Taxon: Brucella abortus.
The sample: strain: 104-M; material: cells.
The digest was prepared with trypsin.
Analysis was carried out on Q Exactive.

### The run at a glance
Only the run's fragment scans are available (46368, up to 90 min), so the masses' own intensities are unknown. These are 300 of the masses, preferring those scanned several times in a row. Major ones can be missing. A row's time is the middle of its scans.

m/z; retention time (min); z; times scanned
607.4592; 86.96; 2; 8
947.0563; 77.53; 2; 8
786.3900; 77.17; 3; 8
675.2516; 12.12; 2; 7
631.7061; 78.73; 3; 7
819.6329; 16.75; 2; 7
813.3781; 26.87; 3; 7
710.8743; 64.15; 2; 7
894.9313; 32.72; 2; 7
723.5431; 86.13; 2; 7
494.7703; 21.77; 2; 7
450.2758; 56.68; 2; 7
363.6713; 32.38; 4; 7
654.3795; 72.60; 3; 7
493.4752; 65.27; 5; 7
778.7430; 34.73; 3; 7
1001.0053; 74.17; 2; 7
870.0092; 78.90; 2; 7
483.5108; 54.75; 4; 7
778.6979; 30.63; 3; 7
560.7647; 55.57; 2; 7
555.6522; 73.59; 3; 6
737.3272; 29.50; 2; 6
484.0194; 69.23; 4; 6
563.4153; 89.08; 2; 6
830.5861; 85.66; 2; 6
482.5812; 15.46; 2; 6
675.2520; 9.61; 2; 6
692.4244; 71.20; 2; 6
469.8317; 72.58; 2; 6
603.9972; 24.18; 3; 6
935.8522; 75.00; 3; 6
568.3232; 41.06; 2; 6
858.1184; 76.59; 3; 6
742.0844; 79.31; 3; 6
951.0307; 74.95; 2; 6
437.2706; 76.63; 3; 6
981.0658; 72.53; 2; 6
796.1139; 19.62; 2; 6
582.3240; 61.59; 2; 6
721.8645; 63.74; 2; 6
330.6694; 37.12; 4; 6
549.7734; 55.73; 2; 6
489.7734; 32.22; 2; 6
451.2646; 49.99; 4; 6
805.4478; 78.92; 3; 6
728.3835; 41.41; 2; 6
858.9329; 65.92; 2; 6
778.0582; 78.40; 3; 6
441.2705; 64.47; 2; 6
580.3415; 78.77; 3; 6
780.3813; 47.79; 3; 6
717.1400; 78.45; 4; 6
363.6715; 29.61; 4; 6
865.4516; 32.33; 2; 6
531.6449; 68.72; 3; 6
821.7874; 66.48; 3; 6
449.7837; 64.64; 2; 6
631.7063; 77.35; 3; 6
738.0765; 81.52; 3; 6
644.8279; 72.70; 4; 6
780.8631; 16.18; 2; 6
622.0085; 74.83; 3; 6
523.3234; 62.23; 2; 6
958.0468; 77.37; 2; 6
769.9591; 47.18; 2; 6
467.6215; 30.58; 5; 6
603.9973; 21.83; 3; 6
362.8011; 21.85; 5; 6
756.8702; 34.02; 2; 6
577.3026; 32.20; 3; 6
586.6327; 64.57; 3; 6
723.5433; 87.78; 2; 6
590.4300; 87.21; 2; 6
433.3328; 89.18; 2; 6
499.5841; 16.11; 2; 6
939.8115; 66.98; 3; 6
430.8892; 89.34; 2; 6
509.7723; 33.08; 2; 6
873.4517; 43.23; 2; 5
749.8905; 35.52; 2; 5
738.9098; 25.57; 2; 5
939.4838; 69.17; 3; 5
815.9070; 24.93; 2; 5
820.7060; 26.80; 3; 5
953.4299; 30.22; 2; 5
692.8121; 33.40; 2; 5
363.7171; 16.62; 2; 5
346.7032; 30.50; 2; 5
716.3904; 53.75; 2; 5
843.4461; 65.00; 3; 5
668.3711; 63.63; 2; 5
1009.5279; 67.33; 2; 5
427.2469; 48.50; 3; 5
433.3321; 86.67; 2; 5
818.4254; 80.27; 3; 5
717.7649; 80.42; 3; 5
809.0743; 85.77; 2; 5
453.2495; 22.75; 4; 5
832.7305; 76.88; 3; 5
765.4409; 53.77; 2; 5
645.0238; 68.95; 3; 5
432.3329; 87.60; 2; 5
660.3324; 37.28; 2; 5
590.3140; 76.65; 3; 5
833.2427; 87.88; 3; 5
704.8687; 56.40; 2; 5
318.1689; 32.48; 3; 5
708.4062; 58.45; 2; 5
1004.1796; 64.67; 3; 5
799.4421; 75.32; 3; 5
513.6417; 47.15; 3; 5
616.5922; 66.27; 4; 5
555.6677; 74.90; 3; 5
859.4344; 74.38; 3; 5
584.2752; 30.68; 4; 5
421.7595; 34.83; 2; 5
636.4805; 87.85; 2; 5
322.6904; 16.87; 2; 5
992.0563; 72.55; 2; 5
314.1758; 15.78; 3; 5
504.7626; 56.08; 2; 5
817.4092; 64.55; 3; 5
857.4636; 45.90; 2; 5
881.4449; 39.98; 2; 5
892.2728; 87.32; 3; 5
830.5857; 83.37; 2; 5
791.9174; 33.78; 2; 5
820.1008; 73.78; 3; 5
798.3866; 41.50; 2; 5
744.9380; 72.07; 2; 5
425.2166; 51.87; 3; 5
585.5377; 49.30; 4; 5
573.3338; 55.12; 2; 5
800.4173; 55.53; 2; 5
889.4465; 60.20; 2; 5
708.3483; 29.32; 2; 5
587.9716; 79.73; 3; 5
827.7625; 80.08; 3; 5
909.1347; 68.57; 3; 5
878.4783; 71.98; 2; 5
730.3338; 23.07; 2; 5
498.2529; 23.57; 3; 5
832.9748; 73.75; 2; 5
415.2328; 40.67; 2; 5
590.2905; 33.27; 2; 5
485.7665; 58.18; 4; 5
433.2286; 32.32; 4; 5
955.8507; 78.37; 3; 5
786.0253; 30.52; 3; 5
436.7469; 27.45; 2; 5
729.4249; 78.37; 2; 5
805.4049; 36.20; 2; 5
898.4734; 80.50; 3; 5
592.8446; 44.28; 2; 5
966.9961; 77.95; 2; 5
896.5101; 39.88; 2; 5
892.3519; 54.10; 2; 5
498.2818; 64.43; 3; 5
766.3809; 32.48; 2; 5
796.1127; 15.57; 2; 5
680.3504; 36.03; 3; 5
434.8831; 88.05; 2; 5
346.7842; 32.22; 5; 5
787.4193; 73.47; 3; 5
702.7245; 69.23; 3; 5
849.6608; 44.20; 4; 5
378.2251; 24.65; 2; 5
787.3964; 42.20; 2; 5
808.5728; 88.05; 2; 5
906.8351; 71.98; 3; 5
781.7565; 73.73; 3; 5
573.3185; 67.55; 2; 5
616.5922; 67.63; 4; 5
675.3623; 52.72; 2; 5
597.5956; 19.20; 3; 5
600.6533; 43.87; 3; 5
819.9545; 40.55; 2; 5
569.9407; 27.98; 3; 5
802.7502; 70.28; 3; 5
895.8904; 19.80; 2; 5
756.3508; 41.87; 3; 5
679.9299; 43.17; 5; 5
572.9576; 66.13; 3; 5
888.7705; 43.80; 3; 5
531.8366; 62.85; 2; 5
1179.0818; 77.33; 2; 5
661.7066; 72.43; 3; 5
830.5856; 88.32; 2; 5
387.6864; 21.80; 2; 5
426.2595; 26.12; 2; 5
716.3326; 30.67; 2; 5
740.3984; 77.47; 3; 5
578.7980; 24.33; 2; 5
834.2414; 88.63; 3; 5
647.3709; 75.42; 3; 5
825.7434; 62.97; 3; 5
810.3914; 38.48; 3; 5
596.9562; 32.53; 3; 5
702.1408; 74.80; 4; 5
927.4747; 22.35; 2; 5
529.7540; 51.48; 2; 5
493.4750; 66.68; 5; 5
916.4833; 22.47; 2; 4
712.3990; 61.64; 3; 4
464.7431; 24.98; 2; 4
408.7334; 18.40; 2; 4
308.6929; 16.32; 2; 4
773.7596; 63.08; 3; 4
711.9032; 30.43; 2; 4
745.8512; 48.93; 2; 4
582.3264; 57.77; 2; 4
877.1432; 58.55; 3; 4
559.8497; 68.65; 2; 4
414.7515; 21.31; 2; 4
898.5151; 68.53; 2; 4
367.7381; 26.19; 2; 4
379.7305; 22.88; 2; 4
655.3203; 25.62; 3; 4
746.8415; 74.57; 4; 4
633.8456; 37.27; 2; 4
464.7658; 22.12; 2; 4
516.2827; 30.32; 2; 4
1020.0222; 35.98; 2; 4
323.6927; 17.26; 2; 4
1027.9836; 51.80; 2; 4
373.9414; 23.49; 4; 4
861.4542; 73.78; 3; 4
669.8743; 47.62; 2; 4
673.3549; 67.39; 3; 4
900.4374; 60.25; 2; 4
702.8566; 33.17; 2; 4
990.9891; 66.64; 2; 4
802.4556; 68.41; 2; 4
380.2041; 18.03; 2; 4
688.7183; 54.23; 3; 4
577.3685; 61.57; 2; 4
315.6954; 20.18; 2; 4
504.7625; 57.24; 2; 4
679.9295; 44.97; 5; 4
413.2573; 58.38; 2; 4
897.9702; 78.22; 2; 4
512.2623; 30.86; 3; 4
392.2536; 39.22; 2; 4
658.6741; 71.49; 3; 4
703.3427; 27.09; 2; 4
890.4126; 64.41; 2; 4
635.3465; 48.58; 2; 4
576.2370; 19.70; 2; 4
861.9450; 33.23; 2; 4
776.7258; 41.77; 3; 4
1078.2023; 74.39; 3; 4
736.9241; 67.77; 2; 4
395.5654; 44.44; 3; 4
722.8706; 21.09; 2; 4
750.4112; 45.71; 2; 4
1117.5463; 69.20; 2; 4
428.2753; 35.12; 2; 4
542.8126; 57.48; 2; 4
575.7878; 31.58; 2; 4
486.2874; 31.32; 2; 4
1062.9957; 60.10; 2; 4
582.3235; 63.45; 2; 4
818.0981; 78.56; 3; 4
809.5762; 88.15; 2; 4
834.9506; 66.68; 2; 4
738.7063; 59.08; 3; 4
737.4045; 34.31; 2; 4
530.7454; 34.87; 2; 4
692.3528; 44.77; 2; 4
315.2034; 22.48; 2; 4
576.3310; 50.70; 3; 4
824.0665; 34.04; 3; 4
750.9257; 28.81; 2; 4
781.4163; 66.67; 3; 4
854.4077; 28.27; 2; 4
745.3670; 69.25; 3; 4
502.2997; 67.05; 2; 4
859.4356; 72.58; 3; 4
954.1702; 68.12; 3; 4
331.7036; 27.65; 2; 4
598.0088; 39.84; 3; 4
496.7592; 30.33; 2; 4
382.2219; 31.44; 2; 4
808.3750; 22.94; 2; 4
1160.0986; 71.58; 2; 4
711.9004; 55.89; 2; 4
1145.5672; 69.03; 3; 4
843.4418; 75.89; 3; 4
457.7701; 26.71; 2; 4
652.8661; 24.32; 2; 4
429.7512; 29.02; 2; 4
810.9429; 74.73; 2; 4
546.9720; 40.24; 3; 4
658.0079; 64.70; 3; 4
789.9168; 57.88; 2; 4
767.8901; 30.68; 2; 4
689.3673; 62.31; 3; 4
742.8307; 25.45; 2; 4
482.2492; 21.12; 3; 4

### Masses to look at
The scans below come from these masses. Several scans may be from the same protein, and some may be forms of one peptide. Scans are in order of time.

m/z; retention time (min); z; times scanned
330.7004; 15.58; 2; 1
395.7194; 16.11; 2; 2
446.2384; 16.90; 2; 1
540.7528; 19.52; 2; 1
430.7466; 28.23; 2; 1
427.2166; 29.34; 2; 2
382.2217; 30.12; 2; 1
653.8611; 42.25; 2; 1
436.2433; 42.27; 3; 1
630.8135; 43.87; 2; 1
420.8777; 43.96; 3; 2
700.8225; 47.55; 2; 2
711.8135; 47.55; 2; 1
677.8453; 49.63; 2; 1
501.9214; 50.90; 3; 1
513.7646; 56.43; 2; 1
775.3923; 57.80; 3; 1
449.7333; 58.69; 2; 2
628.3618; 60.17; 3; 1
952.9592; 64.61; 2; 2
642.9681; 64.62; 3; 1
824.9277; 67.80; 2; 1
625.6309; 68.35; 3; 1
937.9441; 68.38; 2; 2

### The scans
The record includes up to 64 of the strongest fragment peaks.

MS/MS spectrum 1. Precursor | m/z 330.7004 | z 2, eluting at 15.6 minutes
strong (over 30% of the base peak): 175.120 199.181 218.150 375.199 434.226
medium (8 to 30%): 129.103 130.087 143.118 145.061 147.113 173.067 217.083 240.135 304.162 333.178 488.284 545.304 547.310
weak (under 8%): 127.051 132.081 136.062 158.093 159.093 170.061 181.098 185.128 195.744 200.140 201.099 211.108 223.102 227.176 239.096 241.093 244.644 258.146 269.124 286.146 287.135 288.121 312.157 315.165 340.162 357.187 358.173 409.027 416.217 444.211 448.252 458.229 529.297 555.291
Best candidate: no peptide assigned

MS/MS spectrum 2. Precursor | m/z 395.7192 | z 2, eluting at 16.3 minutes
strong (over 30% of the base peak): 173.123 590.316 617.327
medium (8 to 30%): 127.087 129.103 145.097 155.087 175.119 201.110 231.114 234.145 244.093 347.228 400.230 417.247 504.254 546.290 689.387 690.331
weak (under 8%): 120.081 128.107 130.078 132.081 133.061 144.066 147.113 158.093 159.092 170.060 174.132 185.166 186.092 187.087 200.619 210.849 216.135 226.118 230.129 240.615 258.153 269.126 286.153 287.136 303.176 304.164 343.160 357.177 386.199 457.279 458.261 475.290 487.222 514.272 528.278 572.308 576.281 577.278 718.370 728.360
Best candidate: TVDQLSK
Confidence in the match: 0.99
Runners-up: none
Protein: Protein SlyX homolog (slyX, Q2YJM2)
Peak labels:
- 129.103: y1-H2O
- 147.113: y1
- 216.135: y2-H2O
- 234.145: y2
- 347.228: y3
- 457.279: y4-H2O
- 458.261: y4-NH3
- 475.290: y4
- 572.308: y5-H2O
- 590.316: y5
- 689.387: y6

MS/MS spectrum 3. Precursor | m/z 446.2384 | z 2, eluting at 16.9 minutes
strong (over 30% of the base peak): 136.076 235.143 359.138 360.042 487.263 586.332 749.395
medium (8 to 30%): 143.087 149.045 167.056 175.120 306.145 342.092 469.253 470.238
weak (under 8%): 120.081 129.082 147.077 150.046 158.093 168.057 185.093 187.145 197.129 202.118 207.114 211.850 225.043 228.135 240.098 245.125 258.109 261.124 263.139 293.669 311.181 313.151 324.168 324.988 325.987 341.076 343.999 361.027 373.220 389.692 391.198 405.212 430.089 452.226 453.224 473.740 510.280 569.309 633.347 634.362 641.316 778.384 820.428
Best candidate: AAYVQPSR
Confidence in the match: 0.99
Runners-up: none
Protein: Glycine--tRNA ligase alpha subunit (glyQ, Q57EW2)
Peak labels:
- 136.076: imm. Y
- 158.093: y1-NH3
- 175.120: y1
- 185.093: int(PS)
- 228.135: int(VQ)
- 235.143: int(YV-CO)
- 245.125: y2-NH3
- 263.139: int(YV)
- 293.669: y5²⁺
- 306.145: b3
- 313.151: int(QPS)
- 391.198: int(YVQ)
- 405.212: b4
- 469.253: y4-H2O
- 470.238: y4-NH3
- 487.263: y4
- 569.309: y5-NH3
- 586.332: y5
- 749.395: y6
- 820.428: y7

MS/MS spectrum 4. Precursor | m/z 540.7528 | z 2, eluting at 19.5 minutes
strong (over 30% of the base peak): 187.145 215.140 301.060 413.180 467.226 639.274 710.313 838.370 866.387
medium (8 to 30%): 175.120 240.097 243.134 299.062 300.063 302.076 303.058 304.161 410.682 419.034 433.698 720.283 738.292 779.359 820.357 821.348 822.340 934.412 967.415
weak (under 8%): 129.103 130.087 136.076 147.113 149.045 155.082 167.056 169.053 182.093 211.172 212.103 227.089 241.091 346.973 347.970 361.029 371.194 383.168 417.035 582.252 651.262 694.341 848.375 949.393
Best candidate: LEQAGDYER
Confidence in the match: 0.99
Runners-up: none
Protein: DNA polymerase III subunit chi (BruAb1_0709, Q57E50)
Peak labels:
- 136.076: imm. Y
- 175.120: y1
- 215.140: a2
- 243.134: b2
- 304.161: y2
- 371.194: b3
- 410.682: y7-H2O²⁺
- 467.226: y3
- 582.252: y4
- 639.274: y5
- 710.313: y6
- 820.357: y7-H2O
- 821.348: y7-NH3
- 838.370: y7
- 967.415: y8

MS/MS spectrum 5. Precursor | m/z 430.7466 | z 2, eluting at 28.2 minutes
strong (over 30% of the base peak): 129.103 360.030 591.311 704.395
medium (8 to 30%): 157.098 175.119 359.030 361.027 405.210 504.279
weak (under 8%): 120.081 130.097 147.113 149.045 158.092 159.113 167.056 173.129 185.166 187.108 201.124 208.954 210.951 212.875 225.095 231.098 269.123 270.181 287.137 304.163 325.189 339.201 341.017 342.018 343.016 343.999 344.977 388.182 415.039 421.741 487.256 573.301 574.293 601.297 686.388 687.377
Best candidate: GVISVTER
Confidence in the match: 0.99
Runners-up: none
Protein: Glycine--tRNA ligase alpha subunit (glyQ, Q57EW2)
Peak labels:
- 129.103: a2
- 157.098: b2
- 158.092: y1-NH3
- 159.113: int(SV-CO)
- 173.129: int(IS-CO)
- 175.119: y1
- 187.108: int(SV)
- 201.124: int(IS)
- 231.098: int(TE)
- 270.181: b3
- 287.137: y2-NH3
- 304.163: y2
- 339.201: b4-H2O
- 388.182: y3-NH3
- 405.210: y3
- 421.741: precursor-H2O²⁺
- 487.256: y4-NH3
- 504.279: y4
- 573.301: y5-H2O
- 591.311: y5
- 686.388: y6-H2O
- 704.395: y6

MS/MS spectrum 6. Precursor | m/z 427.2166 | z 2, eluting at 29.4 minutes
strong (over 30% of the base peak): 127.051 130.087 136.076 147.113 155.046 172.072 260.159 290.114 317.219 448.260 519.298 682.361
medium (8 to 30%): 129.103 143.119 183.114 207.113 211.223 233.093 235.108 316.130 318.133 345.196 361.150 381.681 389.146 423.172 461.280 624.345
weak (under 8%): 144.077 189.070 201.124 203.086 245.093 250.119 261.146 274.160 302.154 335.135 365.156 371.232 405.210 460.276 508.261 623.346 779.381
Best candidate: GNYAMGIK
Confidence in the match: 0.99
Runners-up: none
Protein: Large ribosomal subunit protein uL5 (rplE, Q57CS0)
Peak labels:
- 129.103: y1-H2O
- 130.087: y1-NH3
- 136.076: imm. Y
- 144.077: a2
- 147.113: y1
- 155.046: b2-NH3
- 172.072: b2
- 189.070: int(MG)
- 203.086: int(AM)
- 207.113: int(YA-CO)
- 235.108: int(YA)
- 302.154: int(MGI)
- 317.219: y3
- 335.135: b3
- 389.146: b4-NH3
- 423.172: int(YAMG)
- 448.260: y4
- 519.298: y5
- 682.361: y6
- 779.381: y7-NH3

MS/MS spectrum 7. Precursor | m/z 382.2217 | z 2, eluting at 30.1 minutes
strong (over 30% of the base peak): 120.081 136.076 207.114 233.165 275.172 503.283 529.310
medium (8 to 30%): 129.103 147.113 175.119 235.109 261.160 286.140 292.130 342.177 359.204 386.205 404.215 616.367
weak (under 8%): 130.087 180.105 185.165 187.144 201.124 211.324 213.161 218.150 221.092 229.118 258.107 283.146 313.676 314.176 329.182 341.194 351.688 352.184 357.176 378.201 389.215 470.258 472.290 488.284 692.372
Best candidate: FLVEGAK
Confidence in the match: 0.99
Runners-up: none
Protein: DNA polymerase III subunit chi (BruAb1_0709, Q57E50)
Peak labels:
- 120.081: imm. F
- 129.103: y1-H2O
- 130.087: y1-NH3
- 147.113: y1
- 185.165: int(LV-CO)
- 201.124: y2-NH3
- 213.161: int(LV)
- 218.150: y2
- 229.118: int(VE)
- 233.165: a2
- 258.107: int(EGA)
- 261.160: b2
- 275.172: y3
- 286.140: int(VEG)
- 357.176: int(VEGA)
- 386.205: y4-H2O
- 404.215: y4
- 503.283: y5
- 616.367: y6
Probably mixed in: AYGLPSR, charge 2, m/z 382.21; its peaks: y1 175.119, b2 235.109, b3 292.130, y3 359.204, y4 472.290, y5 529.310, y6 692.372

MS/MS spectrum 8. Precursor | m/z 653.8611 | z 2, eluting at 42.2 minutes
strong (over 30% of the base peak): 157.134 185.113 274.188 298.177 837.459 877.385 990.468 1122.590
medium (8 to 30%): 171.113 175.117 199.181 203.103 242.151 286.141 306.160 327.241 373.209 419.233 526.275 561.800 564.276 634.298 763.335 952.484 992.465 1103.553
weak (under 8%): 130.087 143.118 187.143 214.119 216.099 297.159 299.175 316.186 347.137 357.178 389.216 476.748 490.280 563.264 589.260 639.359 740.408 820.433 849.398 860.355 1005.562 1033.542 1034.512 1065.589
Best candidate: AIGLDPTLHDVR
Confidence in the match: 0.99
Runners-up: none
Protein: Glycine--tRNA ligase alpha subunit (glyQ, Q57EW2)
Peak labels:
- 143.118: int(IG-CO)
- 157.134: a2
- 171.113: int(IG)
- 175.117: y1
- 242.151: b3
- 274.188: y2
- 286.141: int(GLD)
- 389.216: y3
- 419.233: y7²⁺
- 476.748: y8²⁺
- 526.275: y4
- 561.800: y10²⁺
- 564.276: int(PTLHD)
- 639.359: y5
- 740.408: y6
- 820.433: y7-NH3
- 837.459: y7
- 952.484: y8
- 1033.542: b10
- 1122.590: y10

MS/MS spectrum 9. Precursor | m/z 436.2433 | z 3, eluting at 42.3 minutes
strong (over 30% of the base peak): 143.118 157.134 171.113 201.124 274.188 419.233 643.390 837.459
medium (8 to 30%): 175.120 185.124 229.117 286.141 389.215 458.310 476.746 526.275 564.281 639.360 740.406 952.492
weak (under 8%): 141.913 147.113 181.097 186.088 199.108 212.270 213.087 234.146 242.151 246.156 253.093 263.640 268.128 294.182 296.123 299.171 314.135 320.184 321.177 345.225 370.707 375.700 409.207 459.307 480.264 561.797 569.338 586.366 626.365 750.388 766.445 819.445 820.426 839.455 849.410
Same neutral mass as scan 8, in a different charge state and at about the same time. Shared peaks include scan 8's y4, y5, y6, y7, y7²⁺, y8, y8²⁺ and y10²⁺.
Best candidate: AIGLDPTLHDVR
Confidence in the match: 0.99
Runners-up: none
Protein: Glycine--tRNA ligase alpha subunit (glyQ, Q57EW2)
Peak labels:
- 143.118: int(IG-CO)
- 157.134: a2
- 171.113: int(IG)
- 175.120: y1
- 181.097: int(PT-H2O)
- 199.108: int(PT)
- 213.087: int(DP)
- 242.151: b3
- 253.093: int(HD)
- 263.640: y4²⁺
- 274.188: y2
- 296.123: int(DPT-H2O)
- 314.135: int(DPT)
- 320.184: y5²⁺
- 370.707: y6²⁺
- 389.215: y3
- 419.233: y7²⁺
- 476.746: y8²⁺
- 526.275: y4
- 561.797: y10²⁺
- 564.281: int(PTLHD)
- 639.360: y5
- 740.406: y6
- 819.445: y7-H2O
- 820.426: y7-NH3
- 837.459: y7
- 952.492: y8
Probably mixed in: DLGQLVAR, charge 2, m/z 436.25; its peaks: b2 229.117, y2 246.156, b3 286.141, y3 345.225, y4 458.310, y5 586.366, y6 643.390

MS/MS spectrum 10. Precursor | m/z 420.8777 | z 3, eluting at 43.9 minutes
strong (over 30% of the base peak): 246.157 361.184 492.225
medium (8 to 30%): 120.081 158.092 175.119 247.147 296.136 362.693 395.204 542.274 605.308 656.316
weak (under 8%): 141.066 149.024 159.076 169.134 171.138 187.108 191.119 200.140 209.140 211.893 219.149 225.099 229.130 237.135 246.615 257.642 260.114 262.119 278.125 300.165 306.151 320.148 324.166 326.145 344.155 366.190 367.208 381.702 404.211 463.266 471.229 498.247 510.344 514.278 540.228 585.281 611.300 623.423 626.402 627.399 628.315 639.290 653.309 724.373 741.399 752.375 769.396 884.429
Best candidate: ASHVFNLMDAR
Confidence in the match: 0.99
Runners-up: none
Protein: Glycine--tRNA ligase alpha subunit (glyQ, Q57EW2)
Peak labels:
- 120.081: imm. F
- 141.066: b2-H2O
- 158.092: y1-NH3
- 159.076: b2
- 175.119: y1
- 209.140: int(HV-CO)
- 225.099: int(SH)
- 229.130: y2-NH3
- 237.135: int(HV)
- 246.157: y2
- 246.615: y4²⁺
- 262.119: int(FN)
- 278.125: b3-H2O
- 296.136: b3
- 320.148: b6-NH3²⁺
- 324.166: int(SHV)
- 344.155: y3-NH3
- 361.184: y3
- 367.208: a4
- 395.204: b4
- 492.225: y4
- 498.247: int(HVFN)
- 514.278: a5
- 542.274: b5
- 605.308: y5
- 639.290: b6-NH3
- 656.316: b6
- 752.375: b7-NH3
- 769.396: b7

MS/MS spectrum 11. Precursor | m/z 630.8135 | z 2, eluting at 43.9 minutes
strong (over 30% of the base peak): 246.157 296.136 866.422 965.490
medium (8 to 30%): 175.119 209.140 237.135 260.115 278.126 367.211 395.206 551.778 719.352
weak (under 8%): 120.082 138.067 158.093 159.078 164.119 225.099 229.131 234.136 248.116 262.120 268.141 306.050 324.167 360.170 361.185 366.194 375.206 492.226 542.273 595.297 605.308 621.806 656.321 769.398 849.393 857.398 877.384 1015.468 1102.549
The same neutral mass as scan 10, at another charge and at about the same time. Shared peaks include that scan's b5, b6, b7, y1, y2, y3, y4 and y5.
Best candidate: ASHVFNLMDAR
Confidence in the match: 0.99
Runners-up: none
Protein: Glycine--tRNA ligase alpha subunit (glyQ, Q57EW2)
Peak labels:
- 120.082: imm. F
- 158.093: y1-NH3
- 159.078: b2
- 175.119: y1
- 209.140: int(HV-CO)
- 225.099: int(SH)
- 229.131: y2-NH3
- 237.135: int(HV)
- 246.157: y2
- 262.120: int(FN)
- 268.141: a3
- 278.126: b3-H2O
- 296.136: b3
- 324.167: int(SHV)
- 361.185: y3
- 367.211: a4
- 375.206: int(FNL)
- 395.206: b4
- 492.226: y4
- 542.273: b5
- 551.778: y9²⁺
- 595.297: y10²⁺
- 605.308: y5
- 621.806: precursor-H2O²⁺
- 656.321: b6
- 719.352: y6
- 769.398: b7
- 849.393: y7-NH3
- 866.422: y7
- 965.490: y8
- 1015.468: b9
- 1102.549: y9

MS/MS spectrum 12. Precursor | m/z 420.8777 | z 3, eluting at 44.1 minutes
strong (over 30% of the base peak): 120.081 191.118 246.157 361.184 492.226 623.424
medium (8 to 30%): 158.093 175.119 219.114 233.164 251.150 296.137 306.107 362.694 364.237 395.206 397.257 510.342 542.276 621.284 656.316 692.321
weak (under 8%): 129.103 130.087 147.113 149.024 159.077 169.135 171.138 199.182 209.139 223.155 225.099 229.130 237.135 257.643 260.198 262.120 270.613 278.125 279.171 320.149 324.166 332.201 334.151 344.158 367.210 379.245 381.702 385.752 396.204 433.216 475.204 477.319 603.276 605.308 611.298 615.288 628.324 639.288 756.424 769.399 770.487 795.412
Same precursor as scan 10 and at about the same time. Recurring here: scan 10's b5, b6, b7, y1, y2, y3, y4 and y5.
Best candidate: ASHVFNLMDAR
Confidence in the match: 0.99
Runners-up: none
Protein: Glycine--tRNA ligase alpha subunit (glyQ, Q57EW2)
Peak labels:
- 120.081: imm. F
- 158.093: y1-NH3
- 159.077: b2
- 175.119: y1
- 209.139: int(HV-CO)
- 225.099: int(SH)
- 229.130: y2-NH3
- 237.135: int(HV)
- 246.157: y2
- 262.120: int(FN)
- 278.125: b3-H2O
- 296.137: b3
- 320.149: b6-NH3²⁺
- 324.166: int(SHV)
- 344.158: y3-NH3
- 361.184: y3
- 367.210: a4
- 395.206: b4
- 492.226: y4
- 542.276: b5
- 605.308: y5
- 628.324: a6
- 639.288: b6-NH3
- 656.316: b6
- 769.399: b7

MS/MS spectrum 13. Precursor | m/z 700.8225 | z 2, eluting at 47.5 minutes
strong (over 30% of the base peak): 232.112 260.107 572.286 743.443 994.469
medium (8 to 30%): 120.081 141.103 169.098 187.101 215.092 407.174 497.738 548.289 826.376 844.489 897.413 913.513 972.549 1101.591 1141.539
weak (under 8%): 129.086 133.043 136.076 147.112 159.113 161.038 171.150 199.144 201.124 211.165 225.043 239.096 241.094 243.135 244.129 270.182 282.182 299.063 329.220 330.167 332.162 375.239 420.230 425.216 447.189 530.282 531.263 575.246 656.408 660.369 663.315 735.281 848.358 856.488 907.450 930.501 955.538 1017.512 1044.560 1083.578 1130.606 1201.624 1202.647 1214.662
Best candidate: C[Carbamidomethyl]VFPAYDQC[Carbamidomethyl]IK
Confidence in the match: 0.99
Runners-up: none
Protein: Glycine--tRNA ligase alpha subunit (glyQ, Q57EW2)
Peak labels:
- 120.081: imm. F
- 133.043: a1
- 136.076: imm. Y
- 141.103: int(PA-CO)
- 147.112: y1
- 169.098: int(PA)
- 232.112: a2
- 260.107: b2
- 332.162: y5²⁺
- 407.174: b3
- 420.230: y3
- 447.189: int(PAYD)
- 497.738: y8²⁺
- 531.263: y4-NH3
- 548.289: y4
- 575.246: int(PAYDQ)
- 663.315: y5
- 735.281: int(PAYDQC[Carbamidomethyl])
- 826.376: y6
- 897.413: y7
- 994.469: y8
- 1141.539: y9
Probably mixed in: VSLEQTPTAVLSR, charge 2, m/z 700.89; its peaks: y3 375.239, y7 743.443, y8 844.489, y9 972.549, y10 1101.591

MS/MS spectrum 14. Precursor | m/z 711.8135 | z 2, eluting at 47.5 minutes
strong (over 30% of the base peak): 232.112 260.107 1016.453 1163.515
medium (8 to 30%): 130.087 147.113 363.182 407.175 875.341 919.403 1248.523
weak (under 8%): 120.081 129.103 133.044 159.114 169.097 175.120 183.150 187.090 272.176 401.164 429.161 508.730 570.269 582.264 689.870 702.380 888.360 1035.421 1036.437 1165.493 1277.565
Relative to scan 13, the neutral mass is about 21.98 Da heavier. The peaks in common include that scan's b2, b3 and y1. Moved by the same mass, divided by the ion's charge: that scan's y7 to 919.403, y8 to 1016.453, y8²⁺ to 508.730, y9 to 1163.515.
Best candidate: C[Carbamidomethyl]VFPAYDQC[Carbamidomethyl]IK + a sodium ion in place of a proton (+21.982 Da) (site open)
Confidence in the match: 0.90
Runners-up: none
Protein: Glycine--tRNA ligase alpha subunit (glyQ, Q57EW2)
Peak labels:
- 120.081: imm. F
- 129.103: y1-H2O
- 130.087: y1-NH3
- 133.044: a1
- 147.113: y1
- 169.097: int(PA)
- 232.112: a2
- 260.107: b2
- 407.175: b3
- 508.730: y8²⁺
- 582.264: y9²⁺
- 875.341: b7
- 919.403: y7
- 1016.453: y8
- 1163.515: y9

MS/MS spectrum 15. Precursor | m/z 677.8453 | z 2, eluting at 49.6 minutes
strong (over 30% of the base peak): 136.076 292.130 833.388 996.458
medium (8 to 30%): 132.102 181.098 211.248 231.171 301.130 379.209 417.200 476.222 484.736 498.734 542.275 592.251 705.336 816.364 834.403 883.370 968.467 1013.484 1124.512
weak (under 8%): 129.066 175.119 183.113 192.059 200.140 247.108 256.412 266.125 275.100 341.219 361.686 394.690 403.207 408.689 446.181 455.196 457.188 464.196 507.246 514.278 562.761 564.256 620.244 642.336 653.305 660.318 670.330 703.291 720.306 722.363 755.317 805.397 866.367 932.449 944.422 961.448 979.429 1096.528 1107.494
Best candidate: LQHYYQYQVL
Confidence in the match: 0.99
Runners-up: none
Protein: Glycine--tRNA ligase alpha subunit (glyQ, Q57EW2)
Peak labels:
- 132.102: y1
- 136.076: imm. Y
- 231.171: y2
- 266.125: int(QH)
- 292.130: int(YQ)
- 301.130: int(HY)
- 341.219: y3-H2O
- 379.209: b3
- 408.689: b6-NH3²⁺
- 417.200: b6²⁺
- 455.196: int(YYQ)
- 464.196: int(HYY)
- 498.734: b7²⁺
- 514.278: a4
- 542.275: b4
- 562.761: b8²⁺
- 592.251: int(QHYY)
- 705.336: b5
- 805.397: a6
- 816.364: b6-NH3
- 833.388: b6
- 968.467: a7
- 979.429: b7-NH3
- 996.458: b7
- 1096.528: y8-NH3
- 1107.494: b8-NH3
- 1124.512: b8

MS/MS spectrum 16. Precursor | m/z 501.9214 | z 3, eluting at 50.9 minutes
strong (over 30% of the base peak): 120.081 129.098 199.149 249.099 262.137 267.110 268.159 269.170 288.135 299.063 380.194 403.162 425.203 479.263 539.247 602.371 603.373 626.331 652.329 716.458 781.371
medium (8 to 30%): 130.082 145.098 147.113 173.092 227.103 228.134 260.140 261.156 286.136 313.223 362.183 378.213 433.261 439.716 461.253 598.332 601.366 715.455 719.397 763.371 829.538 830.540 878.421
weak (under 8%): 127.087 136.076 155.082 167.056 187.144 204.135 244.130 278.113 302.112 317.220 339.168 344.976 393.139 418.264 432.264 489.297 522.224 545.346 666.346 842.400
Best candidate: EHIVFPEINYDK
Confidence in the match: 0.99
Runners-up: none
Protein: Large ribosomal subunit protein uL5 (rplE, Q57CS0)
Peak labels:
- 120.081: imm. F
- 136.076: imm. Y
- 147.113: y1
- 227.103: int(PE)
- 228.134: int(IN)
- 244.130: y2-H2O
- 249.099: b2-H2O
- 262.137: y2
- 267.110: b2
- 278.113: int(NY)
- 362.183: b3-H2O
- 380.194: b3
- 393.139: int(NYD)
- 425.203: y3
- 439.716: y7²⁺
- 461.253: b4-H2O
- 479.263: b4
- 522.224: y4-NH3
- 539.247: y4
- 598.332: a5
- 626.331: b5
- 652.329: y5
- 763.371: y6-H2O
- 781.371: y6
- 878.421: y7

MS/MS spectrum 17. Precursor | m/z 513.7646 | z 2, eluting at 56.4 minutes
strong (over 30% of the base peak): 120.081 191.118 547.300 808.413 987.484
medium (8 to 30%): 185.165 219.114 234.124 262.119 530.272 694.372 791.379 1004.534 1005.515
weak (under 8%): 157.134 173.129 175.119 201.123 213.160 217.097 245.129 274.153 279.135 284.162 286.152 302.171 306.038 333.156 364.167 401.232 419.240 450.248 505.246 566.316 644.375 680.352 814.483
Best candidate: AFNFPFRQ
Confidence in the match: 0.98
Runners-up: none
Protein: Large ribosomal subunit protein uL5 (rplE, Q57CS0)
Peak labels:
- 120.081: imm. F
- 191.118: a2
- 219.114: b2
- 234.124: int(FN-CO)
- 245.129: int(FP)
- 262.119: int(FN)
- 274.153: y4²⁺
- 286.152: y2-NH3
- 333.156: b3
- 401.232: int(PFR)
- 450.248: y3
- 505.246: precursor-NH3²⁺
- 530.272: y4-NH3
- 547.300: y4
- 694.372: y5
- 791.379: y6-NH3
- 808.413: y6

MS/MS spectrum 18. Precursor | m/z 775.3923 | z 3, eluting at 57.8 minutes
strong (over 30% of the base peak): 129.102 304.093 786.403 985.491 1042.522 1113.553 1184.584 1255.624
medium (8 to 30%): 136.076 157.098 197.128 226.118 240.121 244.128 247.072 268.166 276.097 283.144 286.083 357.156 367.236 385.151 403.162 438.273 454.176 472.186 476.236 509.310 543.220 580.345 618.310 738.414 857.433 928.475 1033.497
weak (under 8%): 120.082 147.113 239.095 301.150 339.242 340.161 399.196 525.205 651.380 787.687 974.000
Best candidate: unidentified

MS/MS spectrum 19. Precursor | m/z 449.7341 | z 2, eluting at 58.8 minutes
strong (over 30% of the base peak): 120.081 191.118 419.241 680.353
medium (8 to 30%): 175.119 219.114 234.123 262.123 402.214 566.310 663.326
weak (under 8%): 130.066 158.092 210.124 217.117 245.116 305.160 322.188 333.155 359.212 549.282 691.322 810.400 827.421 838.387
Compared with scan 17, the neutral mass is about 128.06 Da lighter. Shared peaks include scan 17's b2 and b3. Moved by the same mass: that scan's y3 to 322.188 (y2 here), y4 to 419.241 (y3 here), y5 to 566.310 (y4 here), y6 to 680.353 (y5 here).
Best candidate: AFNFPFR
Confidence in the match: 0.99
Runners-up: none
Protein: Large ribosomal subunit protein uL5 (rplE, Q57CS0)
Peak labels:
- 120.081: imm. F
- 158.092: y1-NH3
- 175.119: y1
- 191.118: a2
- 219.114: b2
- 305.160: a3
- 322.188: y2
- 333.155: b3
- 402.214: y3-NH3
- 419.241: y3
- 549.282: y4-NH3
- 566.310: y4
- 663.326: y5-NH3
- 680.353: y5
- 810.400: y6-NH3
- 827.421: y6

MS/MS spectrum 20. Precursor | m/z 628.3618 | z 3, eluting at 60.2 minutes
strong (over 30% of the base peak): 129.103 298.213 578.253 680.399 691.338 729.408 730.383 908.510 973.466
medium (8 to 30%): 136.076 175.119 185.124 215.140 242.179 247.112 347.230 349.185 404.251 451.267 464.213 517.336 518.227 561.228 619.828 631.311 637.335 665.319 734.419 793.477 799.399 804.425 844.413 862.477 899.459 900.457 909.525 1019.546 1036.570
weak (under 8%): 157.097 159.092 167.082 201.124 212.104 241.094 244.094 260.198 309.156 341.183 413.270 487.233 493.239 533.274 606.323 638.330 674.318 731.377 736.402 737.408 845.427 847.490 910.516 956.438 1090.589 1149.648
Best candidate: IKPSPPNLQDLYLGSLK
Confidence in the match: 0.99
Runners-up: none
Protein: Glycine--tRNA ligase alpha subunit (glyQ, Q57EW2)
Peak labels:
- 129.103: y1-H2O
- 136.076: imm. Y
- 260.198: y2
- 309.156: int(PPN)
- 347.230: y3
- 404.251: y4
- 493.239: int(PSPPN)
- 517.336: y5
- 606.323: int(PSPPNL)
- 680.399: y6
- 729.408: y13²⁺
- 734.419: b7
- 793.477: y7
- 908.510: y8
- 1019.546: y9-NH3
- 1036.570: y9
- 1090.589: b10
- 1149.648: y10

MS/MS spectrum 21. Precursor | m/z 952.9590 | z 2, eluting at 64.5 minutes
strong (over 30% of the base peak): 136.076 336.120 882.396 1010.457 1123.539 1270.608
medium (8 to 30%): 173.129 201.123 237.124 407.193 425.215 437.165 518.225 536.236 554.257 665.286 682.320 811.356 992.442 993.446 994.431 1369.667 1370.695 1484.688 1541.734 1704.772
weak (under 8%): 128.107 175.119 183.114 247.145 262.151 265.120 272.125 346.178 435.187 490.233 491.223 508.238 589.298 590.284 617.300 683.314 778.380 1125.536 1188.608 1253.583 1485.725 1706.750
Best candidate: VTYGDVFLQAEQEYSR
Confidence in the match: 0.99
Runners-up: none
Protein: Glycine--tRNA ligase alpha subunit (glyQ, Q57EW2)
Peak labels:
- 136.076: imm. Y
- 173.129: a2
- 175.119: y1
- 183.114: b2-H2O
- 201.123: b2
- 237.124: int(TY-CO)
- 247.145: int(VF)
- 262.151: y2
- 265.120: int(TY)
- 272.125: int(GDV)
- 336.120: int(YGD)
- 346.178: b3-H2O
- 425.215: y3
- 435.187: int(YGDV)
- 437.165: int(TYGD)
- 508.238: a5
- 518.225: b5-H2O
- 536.236: b5
- 554.257: y4
- 665.286: y5-NH3
- 682.320: y5
- 811.356: y6
- 882.396: y7
- 992.442: y8-H2O
- 1010.457: y8
- 1123.539: y9
- 1253.583: y10-NH3
- 1270.608: y10
- 1369.667: y11
- 1541.734: y13

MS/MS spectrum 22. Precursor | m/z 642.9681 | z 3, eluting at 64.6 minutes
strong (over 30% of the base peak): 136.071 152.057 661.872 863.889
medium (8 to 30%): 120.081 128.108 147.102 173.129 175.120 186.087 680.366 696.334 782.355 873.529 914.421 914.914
Best candidate: VTYGDVFLQAEQEYSR plus a sodium ion in place of a proton (+21.982 Da), site not determined
Confidence in the match: 0.40
Runners-up: anything else, 0.60
Protein: Glycine--tRNA ligase alpha subunit (glyQ, Q57EW2), if the peptide is right
Peak labels:
- 120.081: imm. F
- 173.129: a2
- 175.120: y1
- 696.334: y11²⁺
- 782.355: y13²⁺
- 863.889: y14²⁺
- 914.421: y15²⁺

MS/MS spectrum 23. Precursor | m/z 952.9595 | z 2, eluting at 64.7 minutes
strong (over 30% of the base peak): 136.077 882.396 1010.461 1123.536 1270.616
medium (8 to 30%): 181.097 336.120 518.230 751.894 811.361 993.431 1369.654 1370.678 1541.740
Same precursor as scan 21 and at about the same time. Shared peaks include that scan's y6, y7, y8, y9, y10, y11 and y13.
Best candidate: VTYGDVFLQAEQEYSR
Confidence in the match: 0.90
Runners-up: none
Protein: Glycine--tRNA ligase alpha subunit (glyQ, Q57EW2)
Peak labels:
- 136.077: imm. Y
- 336.120: int(YGD)
- 518.230: b5-H2O
- 811.361: y6
- 882.396: y7
- 993.431: y8-NH3
- 1010.461: y8
- 1123.536: y9
- 1270.616: y10
- 1369.654: y11
- 1541.740: y13

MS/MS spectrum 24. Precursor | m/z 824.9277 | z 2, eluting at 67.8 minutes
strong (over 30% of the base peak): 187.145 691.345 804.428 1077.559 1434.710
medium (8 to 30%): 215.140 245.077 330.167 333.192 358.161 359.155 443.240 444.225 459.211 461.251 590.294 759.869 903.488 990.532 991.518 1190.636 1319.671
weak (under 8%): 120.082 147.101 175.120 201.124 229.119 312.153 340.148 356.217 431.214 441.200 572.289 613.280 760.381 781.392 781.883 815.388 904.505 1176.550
Best candidate: TIDELSSVLTEQWK
Confidence in the match: 0.99
Runners-up: none
Protein: Protein SlyX homolog (slyX, Q2YJM2)
Peak labels:
- 187.145: a2
- 201.124: int(LS)
- 215.140: b2
- 229.119: int(ID)
- 245.077: int(DE)
- 312.153: b3-H2O
- 330.167: b3
- 333.192: y2
- 340.148: int(IDE-H2O)
- 358.161: int(IDE)
- 359.155: int(TEQ)
- 431.214: a4
- 441.200: b4-H2O
- 443.240: y7-H2O²⁺
- 444.225: y3-NH3
- 459.211: b4
- 461.251: y3
- 572.289: b5
- 590.294: y4
- 691.345: y5
- 804.428: y6
- 903.488: y7
- 990.532: y8
- 1077.559: y9
- 1190.636: y10
- 1319.671: y11
- 1434.710: y12

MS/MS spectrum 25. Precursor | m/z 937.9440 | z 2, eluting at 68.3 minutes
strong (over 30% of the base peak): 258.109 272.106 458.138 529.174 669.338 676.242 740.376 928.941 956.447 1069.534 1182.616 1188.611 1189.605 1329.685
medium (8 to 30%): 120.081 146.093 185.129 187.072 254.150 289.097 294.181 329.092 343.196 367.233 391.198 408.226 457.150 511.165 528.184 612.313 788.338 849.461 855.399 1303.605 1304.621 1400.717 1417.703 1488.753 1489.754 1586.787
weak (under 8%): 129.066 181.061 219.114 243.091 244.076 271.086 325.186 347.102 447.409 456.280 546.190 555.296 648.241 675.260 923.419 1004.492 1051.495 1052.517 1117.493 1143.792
Best candidate: QC[Carbamidomethyl]GEAFLLTDAGGFNFK
Confidence in the match: 0.99
Runners-up: none
Protein: Glycine--tRNA ligase alpha subunit (glyQ, Q57EW2)
Peak labels:
- 120.081: imm. F
- 129.066: int(AG)
- 187.072: int(GE)
- 219.114: int(AF)
- 258.109: int(GEA)
- 271.086: b2-H2O
- 289.097: b2
- 294.181: y2
- 329.092: b3-NH3
- 347.102: int(C[Carbamidomethyl]GE)
- 391.198: y3-NH3
- 408.226: y3
- 457.150: b4-H2O
- 458.138: b4-NH3
- 528.184: b5-H2O
- 529.174: b5-NH3
- 546.190: b5
- 555.296: y4
- 612.313: y5
- 669.338: y6
- 675.260: b6-H2O
- 676.242: b6-NH3
- 740.376: y7
- 788.338: b7-H2O
- 855.399: y8
- 928.941: precursor-H2O²⁺
- 956.447: y9
- 1052.517: y10-NH3
- 1069.534: y10
- 1117.493: b10-H2O
- 1182.616: y11
- 1329.685: y12
- 1400.717: y13
- 1586.787: y15

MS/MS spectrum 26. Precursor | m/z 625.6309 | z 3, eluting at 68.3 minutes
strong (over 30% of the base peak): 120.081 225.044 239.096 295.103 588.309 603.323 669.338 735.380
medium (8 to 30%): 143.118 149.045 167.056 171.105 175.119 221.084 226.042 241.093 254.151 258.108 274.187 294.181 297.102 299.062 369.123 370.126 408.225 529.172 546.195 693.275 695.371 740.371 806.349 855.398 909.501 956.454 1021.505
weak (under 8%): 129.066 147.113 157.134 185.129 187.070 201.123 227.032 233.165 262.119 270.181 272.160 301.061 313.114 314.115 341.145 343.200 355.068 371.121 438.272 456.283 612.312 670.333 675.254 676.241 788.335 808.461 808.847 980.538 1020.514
Same neutral mass as scan 25, in a different charge state and at about the same time. Recurring here: that scan's b5, y2, y3, y5, y6, y7, y8 and y9.
Best candidate: QC[Carbamidomethyl]GEAFLLTDAGGFNFK
Confidence in the match: 0.99
Runners-up: none
Protein: Glycine--tRNA ligase alpha subunit (glyQ, Q57EW2)
Peak labels:
- 120.081: imm. F
- 147.113: y1
- 258.108: int(GEA)
- 262.119: int(GGF)
- 294.181: y2
- 408.225: y3
- 529.172: b5-NH3
- 546.195: b5
- 612.312: y5
- 669.338: y6
- 675.254: b6-H2O
- 676.241: b6-NH3
- 693.275: b6
- 740.371: y7
- 788.335: b7-H2O
- 806.349: b7
- 855.398: y8
- 956.454: y9

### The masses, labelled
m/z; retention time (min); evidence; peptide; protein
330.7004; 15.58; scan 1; unknown; -
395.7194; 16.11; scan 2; TVDQLSK; slyX
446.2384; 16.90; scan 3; AAYVQPSR; glyQ
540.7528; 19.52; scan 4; LEQAGDYER; DNA polymerase III subunit chi (Q57E50)
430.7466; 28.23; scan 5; GVISVTER; glyQ
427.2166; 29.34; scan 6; GNYAMGIK; rplE
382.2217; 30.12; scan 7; FLVEGAK; DNA polymerase III subunit chi (Q57E50)
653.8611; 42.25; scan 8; AIGLDPTLHDVR; glyQ
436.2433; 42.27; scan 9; AIGLDPTLHDVR; glyQ
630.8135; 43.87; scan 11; ASHVFNLMDAR; glyQ
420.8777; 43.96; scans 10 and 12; ASHVFNLMDAR; glyQ
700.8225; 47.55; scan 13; C[Carbamidomethyl]VFPAYDQC[Carbamidomethyl]IK; glyQ
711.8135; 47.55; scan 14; C[Carbamidomethyl]VFPAYDQC[Carbamidomethyl]IK and a sodium ion in place of a proton (+21.982 Da), position not fixed by the fragments; glyQ
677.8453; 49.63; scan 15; LQHYYQYQVL; glyQ
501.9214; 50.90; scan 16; EHIVFPEINYDK; rplE
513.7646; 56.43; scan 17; AFNFPFRQ; rplE
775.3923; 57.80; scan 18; unknown; -
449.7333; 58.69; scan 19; AFNFPFR; rplE
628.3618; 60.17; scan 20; IKPSPPNLQDLYLGSLK; glyQ
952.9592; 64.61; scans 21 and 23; VTYGDVFLQAEQEYSR; glyQ
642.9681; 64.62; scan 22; VTYGDVFLQAEQEYSR with a sodium ion in place of a proton (+21.982 Da) (unlocalised) (only a guess); glyQ, if the peptide is right
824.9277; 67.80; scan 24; TIDELSSVLTEQWK; slyX
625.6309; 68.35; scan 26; QC[Carbamidomethyl]GEAFLLTDAGGFNFK; glyQ
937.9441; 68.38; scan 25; QC[Carbamidomethyl]GEAFLLTDAGGFNFK; glyQ

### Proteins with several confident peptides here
- Scans 2 and 24: 2 peptides of Protein SlyX homolog (slyX, Q2YJM2). These scans cover residues 37-57 of its 85 residues.
- Scans 3, 5, 8, 9, 10, 11, 12, 13, 14, 15, 20, 21, 23, 25 and 26: 9 peptides of Glycine--tRNA ligase alpha subunit (glyQ, Q57EW2). These scans cover residues 54-61, 75-113, 192-207, 246-275 and 288-304 of its 308 residues. Scan 22 may belong here too.
- Scans 4 and 7: 2 peptides of DNA polymerase III subunit chi (BruAb1_0709, Q57E50). These scans cover residues 89-104 of its 149 residues.
- Scans 6, 16, 17 and 19: 4 peptides of Large ribosomal subunit protein uL5 (rplE, Q57CS0). These scans cover residues 132-151 and 178-185 of its 185 residues.